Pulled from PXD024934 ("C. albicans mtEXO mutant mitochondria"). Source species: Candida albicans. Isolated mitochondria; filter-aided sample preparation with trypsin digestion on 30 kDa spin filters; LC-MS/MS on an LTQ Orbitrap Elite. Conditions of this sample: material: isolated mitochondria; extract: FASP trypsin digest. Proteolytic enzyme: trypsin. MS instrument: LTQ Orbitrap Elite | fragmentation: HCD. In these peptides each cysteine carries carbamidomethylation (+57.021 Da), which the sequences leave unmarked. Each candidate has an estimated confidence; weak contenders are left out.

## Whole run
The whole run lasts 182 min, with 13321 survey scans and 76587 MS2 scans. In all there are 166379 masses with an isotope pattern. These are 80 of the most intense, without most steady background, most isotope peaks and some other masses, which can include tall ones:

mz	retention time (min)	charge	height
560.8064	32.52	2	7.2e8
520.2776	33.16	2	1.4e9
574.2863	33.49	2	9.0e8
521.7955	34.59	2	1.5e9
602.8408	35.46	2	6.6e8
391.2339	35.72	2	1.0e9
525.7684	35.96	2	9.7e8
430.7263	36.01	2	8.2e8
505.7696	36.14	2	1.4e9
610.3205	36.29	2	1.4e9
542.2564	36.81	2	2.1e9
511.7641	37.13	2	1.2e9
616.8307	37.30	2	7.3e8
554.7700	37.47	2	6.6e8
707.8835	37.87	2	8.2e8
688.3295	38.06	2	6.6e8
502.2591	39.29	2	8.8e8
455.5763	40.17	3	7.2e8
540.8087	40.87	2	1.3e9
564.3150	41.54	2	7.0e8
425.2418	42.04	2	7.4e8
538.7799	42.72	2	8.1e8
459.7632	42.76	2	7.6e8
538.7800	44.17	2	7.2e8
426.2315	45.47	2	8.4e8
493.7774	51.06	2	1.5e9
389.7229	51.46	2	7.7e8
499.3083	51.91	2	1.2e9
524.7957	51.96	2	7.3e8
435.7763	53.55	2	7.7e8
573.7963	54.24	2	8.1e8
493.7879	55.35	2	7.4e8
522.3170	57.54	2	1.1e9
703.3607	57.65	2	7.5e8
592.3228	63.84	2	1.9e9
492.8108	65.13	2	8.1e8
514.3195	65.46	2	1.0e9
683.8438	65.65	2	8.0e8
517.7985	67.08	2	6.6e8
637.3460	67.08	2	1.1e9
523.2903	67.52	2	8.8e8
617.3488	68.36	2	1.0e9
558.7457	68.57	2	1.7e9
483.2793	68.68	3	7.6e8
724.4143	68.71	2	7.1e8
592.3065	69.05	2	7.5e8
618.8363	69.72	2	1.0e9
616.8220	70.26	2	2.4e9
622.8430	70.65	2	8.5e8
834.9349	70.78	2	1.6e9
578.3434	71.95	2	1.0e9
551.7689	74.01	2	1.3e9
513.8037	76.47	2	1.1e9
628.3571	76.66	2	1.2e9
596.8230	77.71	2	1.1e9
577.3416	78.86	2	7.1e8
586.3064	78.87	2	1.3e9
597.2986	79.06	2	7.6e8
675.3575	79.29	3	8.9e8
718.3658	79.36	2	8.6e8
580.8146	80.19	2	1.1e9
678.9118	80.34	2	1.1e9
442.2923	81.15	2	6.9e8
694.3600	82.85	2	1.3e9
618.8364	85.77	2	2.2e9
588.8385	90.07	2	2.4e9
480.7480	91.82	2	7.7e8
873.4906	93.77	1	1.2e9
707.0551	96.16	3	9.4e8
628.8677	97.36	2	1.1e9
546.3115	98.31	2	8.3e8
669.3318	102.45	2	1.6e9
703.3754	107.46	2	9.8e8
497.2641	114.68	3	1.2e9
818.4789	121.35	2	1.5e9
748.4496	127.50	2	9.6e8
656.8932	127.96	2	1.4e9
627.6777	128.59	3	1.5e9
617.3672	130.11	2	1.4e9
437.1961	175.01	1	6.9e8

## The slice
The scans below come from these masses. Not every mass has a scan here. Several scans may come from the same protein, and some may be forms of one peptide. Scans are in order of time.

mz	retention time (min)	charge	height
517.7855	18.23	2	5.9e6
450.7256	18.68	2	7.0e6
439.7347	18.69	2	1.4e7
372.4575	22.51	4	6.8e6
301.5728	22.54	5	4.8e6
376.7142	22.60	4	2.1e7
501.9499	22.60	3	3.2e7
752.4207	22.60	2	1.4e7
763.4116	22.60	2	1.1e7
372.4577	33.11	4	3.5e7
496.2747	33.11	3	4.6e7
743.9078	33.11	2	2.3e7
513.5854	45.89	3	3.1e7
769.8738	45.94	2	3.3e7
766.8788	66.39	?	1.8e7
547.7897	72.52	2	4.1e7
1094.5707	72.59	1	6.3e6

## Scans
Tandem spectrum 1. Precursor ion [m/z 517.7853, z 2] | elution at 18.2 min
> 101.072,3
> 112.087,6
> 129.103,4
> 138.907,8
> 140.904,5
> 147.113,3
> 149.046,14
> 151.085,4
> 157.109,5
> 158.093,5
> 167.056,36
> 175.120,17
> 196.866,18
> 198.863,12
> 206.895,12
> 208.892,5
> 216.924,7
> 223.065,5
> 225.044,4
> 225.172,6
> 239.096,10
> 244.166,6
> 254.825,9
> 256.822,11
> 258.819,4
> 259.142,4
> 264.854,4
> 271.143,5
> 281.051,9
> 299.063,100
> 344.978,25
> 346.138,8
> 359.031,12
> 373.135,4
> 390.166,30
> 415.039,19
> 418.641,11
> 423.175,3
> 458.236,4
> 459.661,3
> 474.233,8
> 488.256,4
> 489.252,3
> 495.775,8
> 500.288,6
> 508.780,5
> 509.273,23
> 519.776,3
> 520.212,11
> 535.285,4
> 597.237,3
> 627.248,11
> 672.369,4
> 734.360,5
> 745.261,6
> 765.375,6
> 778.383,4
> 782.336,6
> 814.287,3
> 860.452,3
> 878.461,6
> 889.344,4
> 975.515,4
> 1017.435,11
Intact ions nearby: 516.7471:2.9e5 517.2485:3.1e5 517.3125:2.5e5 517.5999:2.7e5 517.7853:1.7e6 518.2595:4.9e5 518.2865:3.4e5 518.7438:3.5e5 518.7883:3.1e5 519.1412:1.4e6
Call: RITETASTR - strong, 90%
Protein: homoisocitrate dehydrogenase (LYS12, Q5A9D9)
Annotated peaks: 112.087 = immonium R-NH3 | 157.109 = y1-H2O | 158.093 = y1-NH3 | 175.120 = y1 | 259.142 = y2-NH3 | 500.288 = b4 | 508.780 = p-H2O^2 | 509.273 = p-NH3^2 | 535.285 = y5 | 672.369 = b6 | 765.375 = y7 | 860.452 = b8 | 878.461 = y8

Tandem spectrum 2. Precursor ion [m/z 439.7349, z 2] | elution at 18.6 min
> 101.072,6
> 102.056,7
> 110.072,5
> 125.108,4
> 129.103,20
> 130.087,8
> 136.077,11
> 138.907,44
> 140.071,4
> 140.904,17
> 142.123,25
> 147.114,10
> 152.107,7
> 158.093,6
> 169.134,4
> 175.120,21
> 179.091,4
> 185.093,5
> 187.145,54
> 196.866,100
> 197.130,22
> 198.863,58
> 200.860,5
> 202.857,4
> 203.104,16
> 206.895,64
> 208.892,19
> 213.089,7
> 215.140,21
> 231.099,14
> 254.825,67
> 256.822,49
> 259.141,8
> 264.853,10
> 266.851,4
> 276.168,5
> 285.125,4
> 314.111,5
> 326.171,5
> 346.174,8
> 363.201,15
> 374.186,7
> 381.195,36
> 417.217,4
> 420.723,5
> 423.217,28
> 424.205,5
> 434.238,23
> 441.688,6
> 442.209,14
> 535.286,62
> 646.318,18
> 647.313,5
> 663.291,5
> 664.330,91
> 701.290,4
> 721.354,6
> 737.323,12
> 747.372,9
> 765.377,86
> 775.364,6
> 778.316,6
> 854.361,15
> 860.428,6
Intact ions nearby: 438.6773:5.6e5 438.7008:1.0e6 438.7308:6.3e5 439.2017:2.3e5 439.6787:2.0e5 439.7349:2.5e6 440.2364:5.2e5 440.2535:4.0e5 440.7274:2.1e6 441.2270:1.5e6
Against scan 1, this peptide measures about 156.10 Da lighter. Shared peaks include scan 1's y1, y5 and y7.
Call: ITETASTR - very strong, 99%
Protein: homoisocitrate dehydrogenase (LYS12, Q5A9D9)
Annotated peaks: 102.056 = immonium E | 158.093 = y1-NH3 | 175.120 = y1 | 187.145 = a2 | 197.130 = b2-H2O | 215.140 = b2 | 259.141 = y2-NH3 | 276.168 = y2 | 326.171 = b3-H2O | 346.174 = y3-NH3 | 363.201 = y3 | 374.186 = y7-H2O^2 | 434.238 = y4 | 535.286 = y5 | 646.318 = y6-H2O | 664.330 = y6 | 747.372 = y7-H2O | 765.377 = y7

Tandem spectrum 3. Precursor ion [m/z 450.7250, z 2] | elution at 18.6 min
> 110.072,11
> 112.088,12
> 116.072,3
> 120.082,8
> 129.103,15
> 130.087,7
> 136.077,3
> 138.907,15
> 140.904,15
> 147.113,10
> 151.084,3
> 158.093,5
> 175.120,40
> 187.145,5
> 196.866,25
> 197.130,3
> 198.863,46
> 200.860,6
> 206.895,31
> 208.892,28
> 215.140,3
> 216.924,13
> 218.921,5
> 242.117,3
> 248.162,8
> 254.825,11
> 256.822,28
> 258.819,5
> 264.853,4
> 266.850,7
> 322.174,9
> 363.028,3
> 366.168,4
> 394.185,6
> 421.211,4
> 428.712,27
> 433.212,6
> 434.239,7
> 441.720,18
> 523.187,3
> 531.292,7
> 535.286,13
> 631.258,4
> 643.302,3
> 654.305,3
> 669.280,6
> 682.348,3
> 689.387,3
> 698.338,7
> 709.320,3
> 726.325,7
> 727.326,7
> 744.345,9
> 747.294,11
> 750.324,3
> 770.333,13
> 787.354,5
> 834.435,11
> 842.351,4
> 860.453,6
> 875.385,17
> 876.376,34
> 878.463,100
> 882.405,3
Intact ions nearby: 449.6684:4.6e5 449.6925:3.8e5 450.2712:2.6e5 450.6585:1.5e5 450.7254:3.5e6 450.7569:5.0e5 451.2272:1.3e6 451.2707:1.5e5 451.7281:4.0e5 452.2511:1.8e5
Relative to scan 2, this peptide measures about 21.98 Da heavier. The peaks in common include that scan's b2, y1, y4 and y5. Moved by the same mass: scan 2's y7 to 787.354.
Call: ITETASTR, carrying a sodium ion in place of a proton (+21.982 Da) at an undetermined site - strong, 90%
Protein: homoisocitrate dehydrogenase (LYS12, Q5A9D9)
Annotated peaks: 112.088 = immonium R-NH3 | 158.093 = y1-NH3 | 175.120 = y1 | 187.145 = a2 | 197.130 = b2-H2O | 215.140 = b2 | 366.168 = b3 | 394.185 = y7^2 | 434.239 = y4 | 441.720 = p-H2O^2 | 535.286 = y5 | 669.280 = y6-NH3 | 698.338 = a7 | 726.325 = b7 | 770.333 = y7-NH3 | 787.354 = y7

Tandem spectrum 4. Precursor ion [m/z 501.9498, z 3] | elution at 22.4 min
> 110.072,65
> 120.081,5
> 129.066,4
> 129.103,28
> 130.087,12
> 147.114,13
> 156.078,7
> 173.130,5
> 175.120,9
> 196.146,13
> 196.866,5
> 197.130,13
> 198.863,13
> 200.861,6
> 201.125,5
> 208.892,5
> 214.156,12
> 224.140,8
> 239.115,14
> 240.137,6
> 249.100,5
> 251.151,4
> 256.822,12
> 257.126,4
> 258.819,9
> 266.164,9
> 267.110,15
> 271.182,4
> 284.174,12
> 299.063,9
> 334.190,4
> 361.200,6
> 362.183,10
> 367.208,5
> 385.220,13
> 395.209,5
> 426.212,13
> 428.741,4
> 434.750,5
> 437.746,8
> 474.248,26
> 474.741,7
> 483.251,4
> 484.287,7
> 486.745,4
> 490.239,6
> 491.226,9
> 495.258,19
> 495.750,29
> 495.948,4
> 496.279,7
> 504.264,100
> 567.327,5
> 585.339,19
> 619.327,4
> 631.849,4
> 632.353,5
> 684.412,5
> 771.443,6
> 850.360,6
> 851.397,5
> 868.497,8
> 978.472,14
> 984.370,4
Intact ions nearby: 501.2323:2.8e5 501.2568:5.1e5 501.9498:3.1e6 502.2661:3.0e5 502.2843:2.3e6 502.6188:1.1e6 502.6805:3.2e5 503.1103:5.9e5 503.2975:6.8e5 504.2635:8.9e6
Call: QLHEKPSVTVTHK - very strong, 99%
Protein: homoisocitrate dehydrogenase (LYS12, Q5A9D9)
Annotated peaks: 110.072 = immonium H | 129.103 = y1-H2O | 130.087 = y1-NH3 | 147.114 = y1 | 214.156 = a2 | 224.140 = b2-H2O | 266.164 = y2-H2O | 284.174 = y2 | 334.190 = y6-NH3^2 | 361.200 = b3-H2O | 362.183 = b3-NH3 | 367.208 = b6^2 | 385.220 = y3 | 395.209 = int(HEK) | 434.750 = y8^2 | 484.287 = y4 | 490.239 = b4-H2O | 491.226 = b4-NH3 | 495.948 = p-H2O^3 | 496.279 = p-NH3^3 | 567.327 = y5-H2O | 585.339 = y5 | 619.327 = b5-NH3 | 631.849 = y11^2 | 632.353 = y11^2 M+1 | 684.412 = y6 | 771.443 = y7 | 868.497 = y8

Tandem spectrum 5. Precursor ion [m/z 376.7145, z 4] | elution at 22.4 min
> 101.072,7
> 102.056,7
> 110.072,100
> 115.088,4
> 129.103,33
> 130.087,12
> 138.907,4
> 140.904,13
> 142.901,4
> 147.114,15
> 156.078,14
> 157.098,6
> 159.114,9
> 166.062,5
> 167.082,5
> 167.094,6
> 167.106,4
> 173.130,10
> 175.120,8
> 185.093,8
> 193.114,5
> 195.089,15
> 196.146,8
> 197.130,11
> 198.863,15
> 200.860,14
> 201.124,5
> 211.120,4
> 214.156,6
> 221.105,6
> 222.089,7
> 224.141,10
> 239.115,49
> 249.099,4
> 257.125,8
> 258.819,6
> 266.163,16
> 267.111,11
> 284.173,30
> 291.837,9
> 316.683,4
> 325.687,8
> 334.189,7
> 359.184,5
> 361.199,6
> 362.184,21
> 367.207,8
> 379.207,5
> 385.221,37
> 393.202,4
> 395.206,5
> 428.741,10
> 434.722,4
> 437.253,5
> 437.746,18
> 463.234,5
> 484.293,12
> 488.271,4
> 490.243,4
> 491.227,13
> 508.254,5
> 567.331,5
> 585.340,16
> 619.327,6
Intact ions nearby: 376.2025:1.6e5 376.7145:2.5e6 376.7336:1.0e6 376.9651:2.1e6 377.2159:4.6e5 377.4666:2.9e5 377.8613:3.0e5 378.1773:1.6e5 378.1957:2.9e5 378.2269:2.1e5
The same neutral mass as scan 4, in a different charge state and at about the same time. Shared peaks include that scan's b6^2, y1, y2, y3, y4 and y5.
Call: QLHEKPSVTVTHK - very strong, 99%
Protein: homoisocitrate dehydrogenase (LYS12, Q5A9D9)
Annotated peaks: 101.072 = a1 | 102.056 = immonium E | 110.072 = immonium H | 129.103 = y1-H2O | 130.087 = y1-NH3 | 147.114 = y1 | 157.098 = int(PS-CO) | 167.082 = int(PS-H2O) | 173.130 = int(VT-CO) | 185.093 = int(PS) | 193.114 = y3^2 | 201.124 = int(VT) | 211.120 = int(TH-CO) | 214.156 = a2 | 221.105 = int(TH-H2O) | 224.141 = b2-H2O | 239.115 = int(TH) | 249.099 = int(HE-H2O) | 266.163 = y2-H2O | 267.111 = int(HE) | 284.173 = y2 | 361.199 = b3-H2O | 362.184 = b3-NH3 | 367.207 = b6^2 | 379.207 = b3 | 385.221 = y3 | 395.206 = int(HEK) | 484.293 = y4 | 490.243 = b4-H2O | 491.227 = b4-NH3 | 508.254 = b4 | 567.331 = y5-H2O | 585.340 = y5 | 619.327 = b5-NH3

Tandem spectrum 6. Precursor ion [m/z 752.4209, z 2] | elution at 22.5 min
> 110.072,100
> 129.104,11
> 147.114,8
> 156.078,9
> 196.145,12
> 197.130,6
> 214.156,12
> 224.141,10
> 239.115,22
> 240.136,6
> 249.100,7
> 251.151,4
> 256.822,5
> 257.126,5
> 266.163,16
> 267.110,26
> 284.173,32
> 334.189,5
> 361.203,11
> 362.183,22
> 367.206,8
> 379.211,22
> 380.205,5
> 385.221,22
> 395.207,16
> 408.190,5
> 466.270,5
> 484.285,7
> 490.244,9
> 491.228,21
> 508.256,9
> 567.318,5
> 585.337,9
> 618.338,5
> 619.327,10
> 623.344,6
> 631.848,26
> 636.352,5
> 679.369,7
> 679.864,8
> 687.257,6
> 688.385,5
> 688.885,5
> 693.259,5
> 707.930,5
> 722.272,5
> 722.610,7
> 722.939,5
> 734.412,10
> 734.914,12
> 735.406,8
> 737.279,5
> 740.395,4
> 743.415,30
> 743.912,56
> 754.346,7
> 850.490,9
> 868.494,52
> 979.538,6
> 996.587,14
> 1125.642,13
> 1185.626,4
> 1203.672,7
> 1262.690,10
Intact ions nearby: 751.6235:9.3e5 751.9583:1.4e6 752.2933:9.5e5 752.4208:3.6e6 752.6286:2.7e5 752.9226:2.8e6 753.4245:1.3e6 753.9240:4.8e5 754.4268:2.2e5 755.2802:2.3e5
Same neutral mass as scan 4, in a different charge state and at about the same time. Shared peaks include that scan's b6^2, y1, y2, y3, y4, y5, y8 and y11^2.
Call: QLHEKPSVTVTHK - very strong, 99%
Protein: homoisocitrate dehydrogenase (LYS12, Q5A9D9)
Annotated peaks: 110.072 = immonium H | 129.104 = y1-H2O | 147.114 = y1 | 214.156 = a2 | 224.141 = b2-H2O | 239.115 = int(TH) | 249.100 = int(HE-H2O) | 251.151 = int(LH) | 266.163 = y2-H2O | 267.110 = int(HE) | 284.173 = y2 | 334.189 = y6-NH3^2 | 361.203 = b3-H2O | 362.183 = b3-NH3 | 367.206 = b6^2 | 379.211 = b3 | 385.221 = y3 | 395.207 = int(HEK) | 484.285 = y4 | 490.244 = b4-H2O | 491.228 = b4-NH3 | 508.256 = b4 | 585.337 = y5 | 618.338 = b5-H2O | 619.327 = b5-NH3 | 623.344 = y11-NH3^2 | 631.848 = y11^2 | 636.352 = b5 | 679.369 = b12^2 | 688.385 = y12^2 | 688.885 = y12^2 M+1 | 743.415 = p-H2O^2 | 743.912 = p-NH3^2 | 850.490 = y8-H2O | 868.494 = y8 | 996.587 = y9 | 1125.642 = y10 | 1262.690 = y11

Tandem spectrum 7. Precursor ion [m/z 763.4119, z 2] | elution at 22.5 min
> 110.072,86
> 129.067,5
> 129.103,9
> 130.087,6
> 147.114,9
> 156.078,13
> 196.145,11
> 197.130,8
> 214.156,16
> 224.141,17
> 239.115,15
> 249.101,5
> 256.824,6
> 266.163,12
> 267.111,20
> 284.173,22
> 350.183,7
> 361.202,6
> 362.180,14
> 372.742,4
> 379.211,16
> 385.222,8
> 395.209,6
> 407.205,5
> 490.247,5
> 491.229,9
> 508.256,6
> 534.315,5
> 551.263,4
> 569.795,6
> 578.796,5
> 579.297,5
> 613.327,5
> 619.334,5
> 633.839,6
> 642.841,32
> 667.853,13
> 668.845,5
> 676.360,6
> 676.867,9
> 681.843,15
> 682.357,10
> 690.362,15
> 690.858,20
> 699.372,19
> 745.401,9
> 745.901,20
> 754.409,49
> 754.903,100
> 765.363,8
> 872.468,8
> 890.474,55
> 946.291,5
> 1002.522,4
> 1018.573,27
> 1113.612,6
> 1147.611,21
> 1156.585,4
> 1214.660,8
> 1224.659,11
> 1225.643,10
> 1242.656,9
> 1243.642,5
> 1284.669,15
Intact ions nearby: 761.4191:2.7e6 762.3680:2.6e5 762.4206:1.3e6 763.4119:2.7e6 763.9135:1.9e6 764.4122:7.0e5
Call: unknown

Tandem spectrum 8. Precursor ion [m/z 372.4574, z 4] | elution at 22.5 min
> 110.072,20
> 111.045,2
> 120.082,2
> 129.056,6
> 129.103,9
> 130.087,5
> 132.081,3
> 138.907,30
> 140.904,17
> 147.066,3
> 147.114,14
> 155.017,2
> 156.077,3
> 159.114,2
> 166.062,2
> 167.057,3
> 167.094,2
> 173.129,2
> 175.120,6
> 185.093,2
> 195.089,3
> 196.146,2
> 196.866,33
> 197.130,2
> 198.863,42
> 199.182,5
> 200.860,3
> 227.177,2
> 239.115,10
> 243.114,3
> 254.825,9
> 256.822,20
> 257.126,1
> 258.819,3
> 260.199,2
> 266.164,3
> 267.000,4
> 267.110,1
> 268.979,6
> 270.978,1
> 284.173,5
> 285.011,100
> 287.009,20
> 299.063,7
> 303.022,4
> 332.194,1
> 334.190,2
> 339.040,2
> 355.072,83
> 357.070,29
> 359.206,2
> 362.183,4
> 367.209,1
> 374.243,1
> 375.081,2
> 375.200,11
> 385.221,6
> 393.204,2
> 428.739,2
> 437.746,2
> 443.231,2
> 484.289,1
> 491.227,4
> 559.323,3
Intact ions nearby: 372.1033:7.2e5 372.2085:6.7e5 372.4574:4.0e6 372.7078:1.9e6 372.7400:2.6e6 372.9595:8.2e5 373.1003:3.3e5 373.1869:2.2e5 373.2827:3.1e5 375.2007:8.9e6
Relative to scan 6, the neutral mass is about 17.03 Da lighter. The peaks in common include that scan's y1, y2, y3 and y4. Shifted by that mass: that scan's b3 to 362.183, b4 to 491.227.
Call: (pyro)-QLHEKPSVTVTHK - strong, 90%
Protein: homoisocitrate dehydrogenase (LYS12, Q5A9D9)
Annotated peaks: 110.072 = immonium H | 129.103 = y1-H2O | 130.087 = y1-NH3 | 147.114 = y1 | 197.130 = a2 | 266.164 = y2-H2O | 284.173 = y2 | 334.190 = a3 | 362.183 = b3 | 367.209 = y3-H2O | 385.221 = y3 | 393.204 = b7-H2O^2 | 443.231 = b8-NH3^2 | 484.289 = y4 | 491.227 = b4

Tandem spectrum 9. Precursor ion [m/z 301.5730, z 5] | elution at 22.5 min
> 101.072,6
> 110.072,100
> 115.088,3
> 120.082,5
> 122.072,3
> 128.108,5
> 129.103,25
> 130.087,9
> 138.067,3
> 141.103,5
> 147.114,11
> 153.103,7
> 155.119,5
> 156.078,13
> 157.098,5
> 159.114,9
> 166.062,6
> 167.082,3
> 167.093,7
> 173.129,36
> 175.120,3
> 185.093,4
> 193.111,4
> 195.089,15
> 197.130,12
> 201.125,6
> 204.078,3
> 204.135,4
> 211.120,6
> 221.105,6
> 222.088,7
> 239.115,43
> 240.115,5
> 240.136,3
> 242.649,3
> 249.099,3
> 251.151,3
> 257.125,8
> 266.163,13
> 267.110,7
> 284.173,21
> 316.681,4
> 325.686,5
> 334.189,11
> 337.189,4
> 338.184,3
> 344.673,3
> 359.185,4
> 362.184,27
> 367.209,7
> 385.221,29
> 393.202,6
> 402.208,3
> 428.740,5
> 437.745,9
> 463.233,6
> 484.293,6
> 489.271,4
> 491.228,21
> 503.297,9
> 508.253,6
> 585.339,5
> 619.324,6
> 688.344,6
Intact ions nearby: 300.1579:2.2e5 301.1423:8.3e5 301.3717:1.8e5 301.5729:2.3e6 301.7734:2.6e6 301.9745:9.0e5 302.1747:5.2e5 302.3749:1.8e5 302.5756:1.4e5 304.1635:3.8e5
Same neutral mass as scan 5, at another charge and at about the same time. The peaks in common include that scan's b4, b6^2, y1, y2, y3, y4 and y5.
Call: QLHEKPSVTVTHK - very strong, 99%
Protein: homoisocitrate dehydrogenase (LYS12, Q5A9D9)
Annotated peaks: 101.072 = a1 | 110.072 = immonium H | 129.103 = y1-H2O | 130.087 = y1-NH3 | 147.114 = y1 | 157.098 = int(PS-CO) | 167.082 = int(PS-H2O) | 173.129 = int(VT-CO) | 185.093 = int(PS) | 201.125 = int(VT) | 211.120 = int(TH-CO) | 221.105 = int(TH-H2O) | 239.115 = int(TH) | 242.649 = y4^2 | 249.099 = int(HE-H2O) | 251.151 = int(LH) | 266.163 = y2-H2O | 267.110 = int(HE) | 284.173 = y2 | 338.184 = int(VTH) | 362.184 = b3-NH3 | 367.209 = b6^2 | 385.221 = y3 | 402.208 = b7-NH3^2 | 484.293 = y4 | 491.228 = b4-NH3 | 508.253 = b4 | 585.339 = y5 | 619.324 = b5-NH3

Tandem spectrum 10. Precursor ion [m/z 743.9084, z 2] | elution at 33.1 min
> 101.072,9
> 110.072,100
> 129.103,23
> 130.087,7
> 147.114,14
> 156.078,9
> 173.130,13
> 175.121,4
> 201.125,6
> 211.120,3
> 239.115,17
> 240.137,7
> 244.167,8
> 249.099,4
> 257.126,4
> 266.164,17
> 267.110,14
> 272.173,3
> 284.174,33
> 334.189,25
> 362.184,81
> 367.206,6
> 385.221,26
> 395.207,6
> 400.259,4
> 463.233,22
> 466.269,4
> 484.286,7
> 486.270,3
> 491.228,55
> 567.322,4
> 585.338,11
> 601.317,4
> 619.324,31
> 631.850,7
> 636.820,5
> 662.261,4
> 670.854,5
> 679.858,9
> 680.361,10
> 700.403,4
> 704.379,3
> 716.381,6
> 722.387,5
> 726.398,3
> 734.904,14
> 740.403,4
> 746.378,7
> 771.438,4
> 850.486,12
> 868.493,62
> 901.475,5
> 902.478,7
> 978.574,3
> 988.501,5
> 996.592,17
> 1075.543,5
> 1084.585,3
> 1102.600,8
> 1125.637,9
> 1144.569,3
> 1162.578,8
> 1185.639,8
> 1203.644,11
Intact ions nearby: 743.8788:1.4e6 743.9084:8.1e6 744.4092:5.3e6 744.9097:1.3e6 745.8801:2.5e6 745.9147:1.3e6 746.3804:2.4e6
The same neutral mass as scan 8, in a different charge state, but 11 min later. The peaks in common include scan 8's b3, b4, y1, y2, y3 and y4.
Call: (pyro)-QLHEKPSVTVTHK - very strong, 99%
Protein: homoisocitrate dehydrogenase (LYS12, Q5A9D9)
Annotated peaks: 101.072 = immonium Q | 110.072 = immonium H | 129.103 = y1-H2O | 130.087 = y1-NH3 | 147.114 = y1 | 173.130 = int(VT-CO) | 201.125 = int(VT) | 211.120 = int(TH-CO) | 239.115 = int(TH) | 249.099 = int(HE-H2O) | 266.164 = y2-H2O | 267.110 = int(HE) | 284.174 = y2 | 334.189 = a3 | 362.184 = b3 | 385.221 = y3 | 395.207 = int(HEK) | 463.233 = a4 | 484.286 = y4 | 491.228 = b4 | 585.338 = y5 | 601.317 = b5-H2O | 619.324 = b5 | 631.850 = y11^2 | 670.854 = b12^2 | 716.381 = b6 | 734.904 = p-H2O^2 | 771.438 = y7 | 850.486 = y8-H2O | 868.493 = y8 | 902.478 = b8 | 978.574 = y9-H2O | 996.592 = y9 | 1084.585 = b10-H2O | 1102.600 = b10 | 1125.637 = y10 | 1185.639 = b11-H2O | 1203.644 = b11

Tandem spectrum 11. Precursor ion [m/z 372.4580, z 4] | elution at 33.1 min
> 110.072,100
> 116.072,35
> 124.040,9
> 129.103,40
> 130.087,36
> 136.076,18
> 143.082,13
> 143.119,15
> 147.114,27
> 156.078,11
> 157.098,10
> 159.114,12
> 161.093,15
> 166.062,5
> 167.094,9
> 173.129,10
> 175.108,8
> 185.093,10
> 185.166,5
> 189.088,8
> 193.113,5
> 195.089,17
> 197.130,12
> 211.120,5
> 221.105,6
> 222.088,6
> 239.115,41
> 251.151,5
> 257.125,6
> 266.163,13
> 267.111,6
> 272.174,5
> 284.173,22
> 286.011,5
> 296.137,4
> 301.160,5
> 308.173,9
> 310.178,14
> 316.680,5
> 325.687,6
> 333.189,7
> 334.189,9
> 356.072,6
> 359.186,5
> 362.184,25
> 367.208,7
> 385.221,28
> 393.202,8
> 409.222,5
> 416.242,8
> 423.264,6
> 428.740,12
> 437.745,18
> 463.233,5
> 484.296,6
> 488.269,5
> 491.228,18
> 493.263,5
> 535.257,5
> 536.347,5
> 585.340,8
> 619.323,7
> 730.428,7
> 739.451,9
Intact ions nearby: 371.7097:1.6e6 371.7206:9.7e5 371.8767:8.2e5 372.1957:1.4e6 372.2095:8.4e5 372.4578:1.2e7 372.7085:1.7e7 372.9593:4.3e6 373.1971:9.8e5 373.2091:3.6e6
Same neutral mass as scan 10, at another charge and at about the same time. Recurring here: that scan's b3, b4, b5, y1, y2, y3, y4 and y5.
Call: (pyro)-QLHEKPSVTVTHK - very strong, 99%
Protein: homoisocitrate dehydrogenase (LYS12, Q5A9D9)
Annotated peaks: 110.072 = immonium H | 129.103 = y1-H2O | 130.087 = y1-NH3 | 147.114 = y1 | 157.098 = int(PS-CO) | 185.093 = int(PS) | 193.113 = y3^2 | 197.130 = a2 | 211.120 = int(TH-CO) | 221.105 = int(TH-H2O) | 239.115 = int(TH) | 251.151 = int(LH) | 266.163 = y2-H2O | 267.111 = int(HE) | 284.173 = y2 | 301.160 = b5-H2O^2 | 334.189 = a3 | 362.184 = b3 | 367.208 = y3-H2O | 385.221 = y3 | 393.202 = b7-H2O^2 | 463.233 = a4 | 484.296 = y4 | 491.228 = b4 | 493.263 = b9-H2O^2 | 585.340 = y5 | 619.323 = b5

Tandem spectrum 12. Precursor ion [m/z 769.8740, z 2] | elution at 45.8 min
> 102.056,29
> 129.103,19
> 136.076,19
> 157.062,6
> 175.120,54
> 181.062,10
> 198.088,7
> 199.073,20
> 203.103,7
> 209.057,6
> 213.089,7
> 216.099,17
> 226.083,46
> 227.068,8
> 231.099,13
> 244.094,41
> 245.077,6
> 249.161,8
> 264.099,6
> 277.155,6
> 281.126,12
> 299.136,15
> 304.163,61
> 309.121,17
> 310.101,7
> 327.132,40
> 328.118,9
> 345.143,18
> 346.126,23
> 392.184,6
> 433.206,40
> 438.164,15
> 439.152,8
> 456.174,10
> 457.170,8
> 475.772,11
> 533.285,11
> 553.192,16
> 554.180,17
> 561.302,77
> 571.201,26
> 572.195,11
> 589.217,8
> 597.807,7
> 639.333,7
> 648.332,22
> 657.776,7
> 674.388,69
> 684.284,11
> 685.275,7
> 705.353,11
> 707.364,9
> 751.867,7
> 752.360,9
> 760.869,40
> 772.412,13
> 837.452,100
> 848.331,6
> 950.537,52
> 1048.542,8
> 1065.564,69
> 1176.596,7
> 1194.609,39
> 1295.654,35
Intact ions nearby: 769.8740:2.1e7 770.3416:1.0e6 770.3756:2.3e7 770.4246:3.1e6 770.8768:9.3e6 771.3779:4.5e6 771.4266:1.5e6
Call: ENTEDLYIKEER - very strong, 99%
Protein: homoisocitrate dehydrogenase (LYS12, Q5A9D9)
Annotated peaks: 102.056 = a1 | 136.076 = immonium Y | 175.120 = y1 | 203.103 = int(TE-CO) | 213.089 = int(TE-H2O) | 216.099 = a2 | 226.083 = b2-H2O | 227.068 = b2-NH3 | 231.099 = int(TE) | 244.094 = b2 | 245.077 = int(ED) | 249.161 = int(LY-CO) | 277.155 = int(LY) | 304.163 = y2 | 327.132 = b3-H2O | 328.118 = b3-NH3 | 345.143 = b3 | 346.126 = int(TED) | 392.184 = int(DLY) | 433.206 = y3 | 456.174 = b4-H2O | 475.772 = y7^2 | 533.285 = y8^2 | 561.302 = y4 | 571.201 = b5-H2O | 589.217 = b5 | 597.807 = y9^2 | 639.333 = y10-H2O^2 | 648.332 = y10^2 | 674.388 = y5 | 684.284 = b6-H2O | 685.275 = b6-NH3 | 705.353 = y11^2 | 760.869 = p-H2O^2 | 837.452 = y6 | 848.331 = b7-NH3 | 950.537 = y7 | 1048.542 = y8-NH3 | 1065.564 = y8 | 1176.596 = y9-H2O | 1194.609 = y9 | 1295.654 = y10

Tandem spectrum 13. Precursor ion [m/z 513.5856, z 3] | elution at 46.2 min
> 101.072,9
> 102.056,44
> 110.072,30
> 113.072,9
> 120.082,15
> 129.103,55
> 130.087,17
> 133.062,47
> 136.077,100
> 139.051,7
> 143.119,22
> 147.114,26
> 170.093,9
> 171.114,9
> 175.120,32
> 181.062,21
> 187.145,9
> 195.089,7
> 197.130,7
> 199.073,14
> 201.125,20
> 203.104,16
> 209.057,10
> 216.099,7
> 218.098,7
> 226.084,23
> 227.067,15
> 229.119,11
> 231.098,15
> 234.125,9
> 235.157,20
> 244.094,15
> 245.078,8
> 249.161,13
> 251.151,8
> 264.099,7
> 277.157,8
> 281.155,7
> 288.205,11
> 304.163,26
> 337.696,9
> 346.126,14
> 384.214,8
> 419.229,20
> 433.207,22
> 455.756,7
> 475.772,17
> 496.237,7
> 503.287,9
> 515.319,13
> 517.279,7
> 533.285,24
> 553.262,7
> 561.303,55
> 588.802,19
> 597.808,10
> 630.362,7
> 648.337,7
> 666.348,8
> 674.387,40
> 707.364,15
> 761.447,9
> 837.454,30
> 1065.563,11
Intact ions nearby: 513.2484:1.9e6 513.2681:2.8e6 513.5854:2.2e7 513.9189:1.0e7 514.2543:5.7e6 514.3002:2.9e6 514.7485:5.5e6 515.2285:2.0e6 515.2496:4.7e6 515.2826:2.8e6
The same neutral mass as scan 12, in a different charge state and at about the same time. Recurring here: that scan's y4, y5, y6, y7^2, y8, y8^2, y9^2 and y10^2.
Call: ENTEDLYIKEER - very strong, 99%
Protein: homoisocitrate dehydrogenase (LYS12, Q5A9D9)
Annotated peaks: 102.056 = a1 | 136.077 = immonium Y | 175.120 = y1 | 201.125 = int(DL-CO) | 203.104 = int(TE-CO) | 216.099 = a2 | 226.084 = b2-H2O | 227.067 = b2-NH3 | 229.119 = int(DL) | 231.098 = int(TE) | 244.094 = b2 | 245.078 = int(ED) | 249.161 = int(LY-CO) | 277.157 = int(LY) | 281.155 = y4^2 | 304.163 = y2 | 337.696 = y5^2 | 346.126 = int(TED) | 419.229 = y6^2 | 433.207 = y3 | 475.772 = y7^2 | 533.285 = y8^2 | 561.303 = y4 | 588.802 = y9-H2O^2 | 597.808 = y9^2 | 648.337 = y10^2 | 674.387 = y5 | 837.454 = y6 | 1065.563 = y8

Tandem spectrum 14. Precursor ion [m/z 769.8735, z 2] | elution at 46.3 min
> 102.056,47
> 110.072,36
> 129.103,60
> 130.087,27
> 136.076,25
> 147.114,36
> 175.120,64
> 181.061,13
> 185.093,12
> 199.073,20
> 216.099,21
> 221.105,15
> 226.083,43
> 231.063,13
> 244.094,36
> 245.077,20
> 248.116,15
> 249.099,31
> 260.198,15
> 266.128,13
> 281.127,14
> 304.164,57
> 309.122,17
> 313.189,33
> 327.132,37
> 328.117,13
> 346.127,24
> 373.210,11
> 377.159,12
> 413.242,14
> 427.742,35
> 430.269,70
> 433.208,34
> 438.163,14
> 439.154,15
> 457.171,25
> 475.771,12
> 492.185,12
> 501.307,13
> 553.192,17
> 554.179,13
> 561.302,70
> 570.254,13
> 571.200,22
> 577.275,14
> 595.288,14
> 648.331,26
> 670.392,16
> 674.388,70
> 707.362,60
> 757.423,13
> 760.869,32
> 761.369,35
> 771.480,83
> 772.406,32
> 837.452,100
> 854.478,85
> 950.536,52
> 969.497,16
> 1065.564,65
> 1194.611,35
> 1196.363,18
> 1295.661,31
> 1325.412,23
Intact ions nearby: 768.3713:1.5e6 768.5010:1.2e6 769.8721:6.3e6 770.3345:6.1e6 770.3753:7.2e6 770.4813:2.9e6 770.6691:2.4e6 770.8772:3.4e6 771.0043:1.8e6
Same precursor as scan 12. Recurring here: scan 12's y5, y6, y7, y7^2, y8, y9, y10 and y10^2.
Call: ENTEDLYIKEER - very strong, 99%
Protein: homoisocitrate dehydrogenase (LYS12, Q5A9D9)
Annotated peaks: 102.056 = a1 | 136.076 = immonium Y | 175.120 = y1 | 216.099 = a2 | 226.083 = b2-H2O | 244.094 = b2 | 245.077 = int(ED) | 304.164 = y2 | 327.132 = b3-H2O | 328.117 = b3-NH3 | 346.127 = int(TED) | 433.208 = y3 | 475.771 = y7^2 | 561.302 = y4 | 571.200 = b5-H2O | 648.331 = y10^2 | 674.388 = y5 | 760.869 = p-H2O^2 | 761.369 = p-NH3^2 | 837.452 = y6 | 950.536 = y7 | 1065.564 = y8 | 1194.611 = y9 | 1295.661 = y10

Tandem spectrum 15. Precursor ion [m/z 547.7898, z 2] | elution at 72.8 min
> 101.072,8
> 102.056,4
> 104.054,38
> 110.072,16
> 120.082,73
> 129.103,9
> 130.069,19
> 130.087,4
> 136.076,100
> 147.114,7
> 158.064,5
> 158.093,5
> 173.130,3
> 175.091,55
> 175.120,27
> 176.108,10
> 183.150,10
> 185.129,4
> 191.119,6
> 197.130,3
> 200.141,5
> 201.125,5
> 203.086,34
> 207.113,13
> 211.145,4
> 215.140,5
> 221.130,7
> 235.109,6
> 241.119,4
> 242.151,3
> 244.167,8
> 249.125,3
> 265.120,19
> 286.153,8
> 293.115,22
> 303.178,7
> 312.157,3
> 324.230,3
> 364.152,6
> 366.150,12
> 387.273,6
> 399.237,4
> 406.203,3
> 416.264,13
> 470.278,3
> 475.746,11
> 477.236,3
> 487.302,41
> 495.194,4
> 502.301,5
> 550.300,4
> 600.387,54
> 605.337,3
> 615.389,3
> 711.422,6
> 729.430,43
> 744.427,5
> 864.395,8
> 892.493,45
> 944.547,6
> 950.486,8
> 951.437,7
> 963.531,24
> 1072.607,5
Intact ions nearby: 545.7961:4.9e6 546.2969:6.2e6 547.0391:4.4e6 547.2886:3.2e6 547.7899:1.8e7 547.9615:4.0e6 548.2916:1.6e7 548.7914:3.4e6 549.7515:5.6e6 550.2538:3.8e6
Call: MAYEIALQR - very strong, 99%
Protein: homoisocitrate dehydrogenase (LYS12, Q5A9D9)
Annotated peaks: 101.072 = immonium Q | 102.056 = immonium E | 104.054 = immonium M | 136.076 = immonium Y | 158.093 = y1-NH3 | 175.091 = a2 | 175.120 = y1 | 185.129 = int(IA) | 203.086 = b2 | 207.113 = int(AY-CO) | 235.109 = int(AY) | 242.151 = int(LQ) | 265.120 = int(YE-CO) | 286.153 = y2-NH3 | 293.115 = int(YE) | 303.178 = y2 | 364.152 = int(AYE) | 366.150 = b3 | 399.237 = y3-NH3 | 416.264 = y3 | 470.278 = y4-NH3 | 477.236 = int(AYEI) | 487.302 = y4 | 495.194 = b4 | 600.387 = y5 | 711.422 = y6-H2O | 729.430 = y6 | 892.493 = y7 | 963.531 = y8
Another precursor seems to contribute: FTSPHQTVEIDIVR [z=3] - 249.125 = b2 | 387.273 = y3 | 502.301 = y4 | 615.389 = y5 | 744.427 = y6 | 944.547 = y8 | 1072.607 = y9

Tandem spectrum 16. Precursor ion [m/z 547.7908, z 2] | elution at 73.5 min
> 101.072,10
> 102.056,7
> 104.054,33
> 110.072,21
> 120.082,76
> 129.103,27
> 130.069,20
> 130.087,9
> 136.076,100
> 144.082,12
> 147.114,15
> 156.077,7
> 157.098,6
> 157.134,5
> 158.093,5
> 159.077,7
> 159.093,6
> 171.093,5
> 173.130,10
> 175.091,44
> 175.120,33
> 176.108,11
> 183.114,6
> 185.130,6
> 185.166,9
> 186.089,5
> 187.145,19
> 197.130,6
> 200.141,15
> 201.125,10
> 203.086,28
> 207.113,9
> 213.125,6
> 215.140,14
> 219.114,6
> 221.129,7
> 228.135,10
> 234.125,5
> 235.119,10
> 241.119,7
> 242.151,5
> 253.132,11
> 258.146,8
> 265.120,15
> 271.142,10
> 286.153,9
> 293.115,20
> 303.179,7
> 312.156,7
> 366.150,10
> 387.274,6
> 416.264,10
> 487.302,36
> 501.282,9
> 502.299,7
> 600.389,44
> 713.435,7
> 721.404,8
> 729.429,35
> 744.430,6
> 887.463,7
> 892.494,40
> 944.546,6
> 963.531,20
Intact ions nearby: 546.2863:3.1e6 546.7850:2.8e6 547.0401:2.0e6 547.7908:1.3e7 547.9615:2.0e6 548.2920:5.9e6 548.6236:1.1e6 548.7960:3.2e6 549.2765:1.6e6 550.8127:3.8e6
The same precursor as scan 15. Recurring here: scan 15's y1, y2, y3, y4, y5, y6, y7 and y8.
Call: MAYEIALQR - very strong, 99%
Protein: homoisocitrate dehydrogenase (LYS12, Q5A9D9)
Annotated peaks: 101.072 = immonium Q | 102.056 = immonium E | 104.054 = immonium M | 136.076 = immonium Y | 157.134 = int(IA-CO) | 158.093 = y1-NH3 | 175.091 = a2 | 175.120 = y1 | 185.130 = int(IA) | 203.086 = b2 | 242.151 = int(LQ) | 265.120 = int(YE-CO) | 286.153 = y2-NH3 | 293.115 = int(YE) | 303.179 = y2 | 366.150 = b3 | 416.264 = y3 | 487.302 = y4 | 600.389 = y5 | 729.429 = y6 | 892.494 = y7 | 963.531 = y8
Another precursor seems to contribute: FTSPHQTVEIDIVR [z=3] - 387.274 = y3 | 502.299 = y4 | 744.430 = y6 | 944.546 = y8

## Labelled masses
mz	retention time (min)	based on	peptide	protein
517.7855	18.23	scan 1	RITETASTR	LYS12
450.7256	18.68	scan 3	ITETASTR and a sodium ion in place of a proton (+21.982 Da), position not fixed by the fragments	LYS12
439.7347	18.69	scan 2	ITETASTR	LYS12
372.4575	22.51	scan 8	(pyro)-QLHEKPSVTVTHK	LYS12
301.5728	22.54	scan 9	QLHEKPSVTVTHK	LYS12
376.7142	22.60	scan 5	QLHEKPSVTVTHK	LYS12
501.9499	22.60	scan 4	QLHEKPSVTVTHK	LYS12
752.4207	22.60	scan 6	QLHEKPSVTVTHK	LYS12
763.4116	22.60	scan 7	not assigned	-
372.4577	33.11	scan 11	(pyro)-QLHEKPSVTVTHK	LYS12
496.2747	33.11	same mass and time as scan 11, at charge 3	(pyro)-QLHEKPSVTVTHK	LYS12
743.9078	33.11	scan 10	(pyro)-QLHEKPSVTVTHK	LYS12
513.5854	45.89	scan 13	ENTEDLYIKEER	LYS12
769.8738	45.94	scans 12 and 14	ENTEDLYIKEER	LYS12
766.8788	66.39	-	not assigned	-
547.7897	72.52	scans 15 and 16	MAYEIALQR	LYS12
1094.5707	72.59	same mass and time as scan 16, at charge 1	MAYEIALQR	LYS12

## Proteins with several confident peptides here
- Scans 1, 2, 3, 4, 5, 6, 8, 9, 10, 11, 12, 13, 14, 15 and 16: 5 peptides of homoisocitrate dehydrogenase (LYS12, Q5A9D9). These scans cover residues 141-152, 168-176, 180-188 and 199-211 of its 376 residues.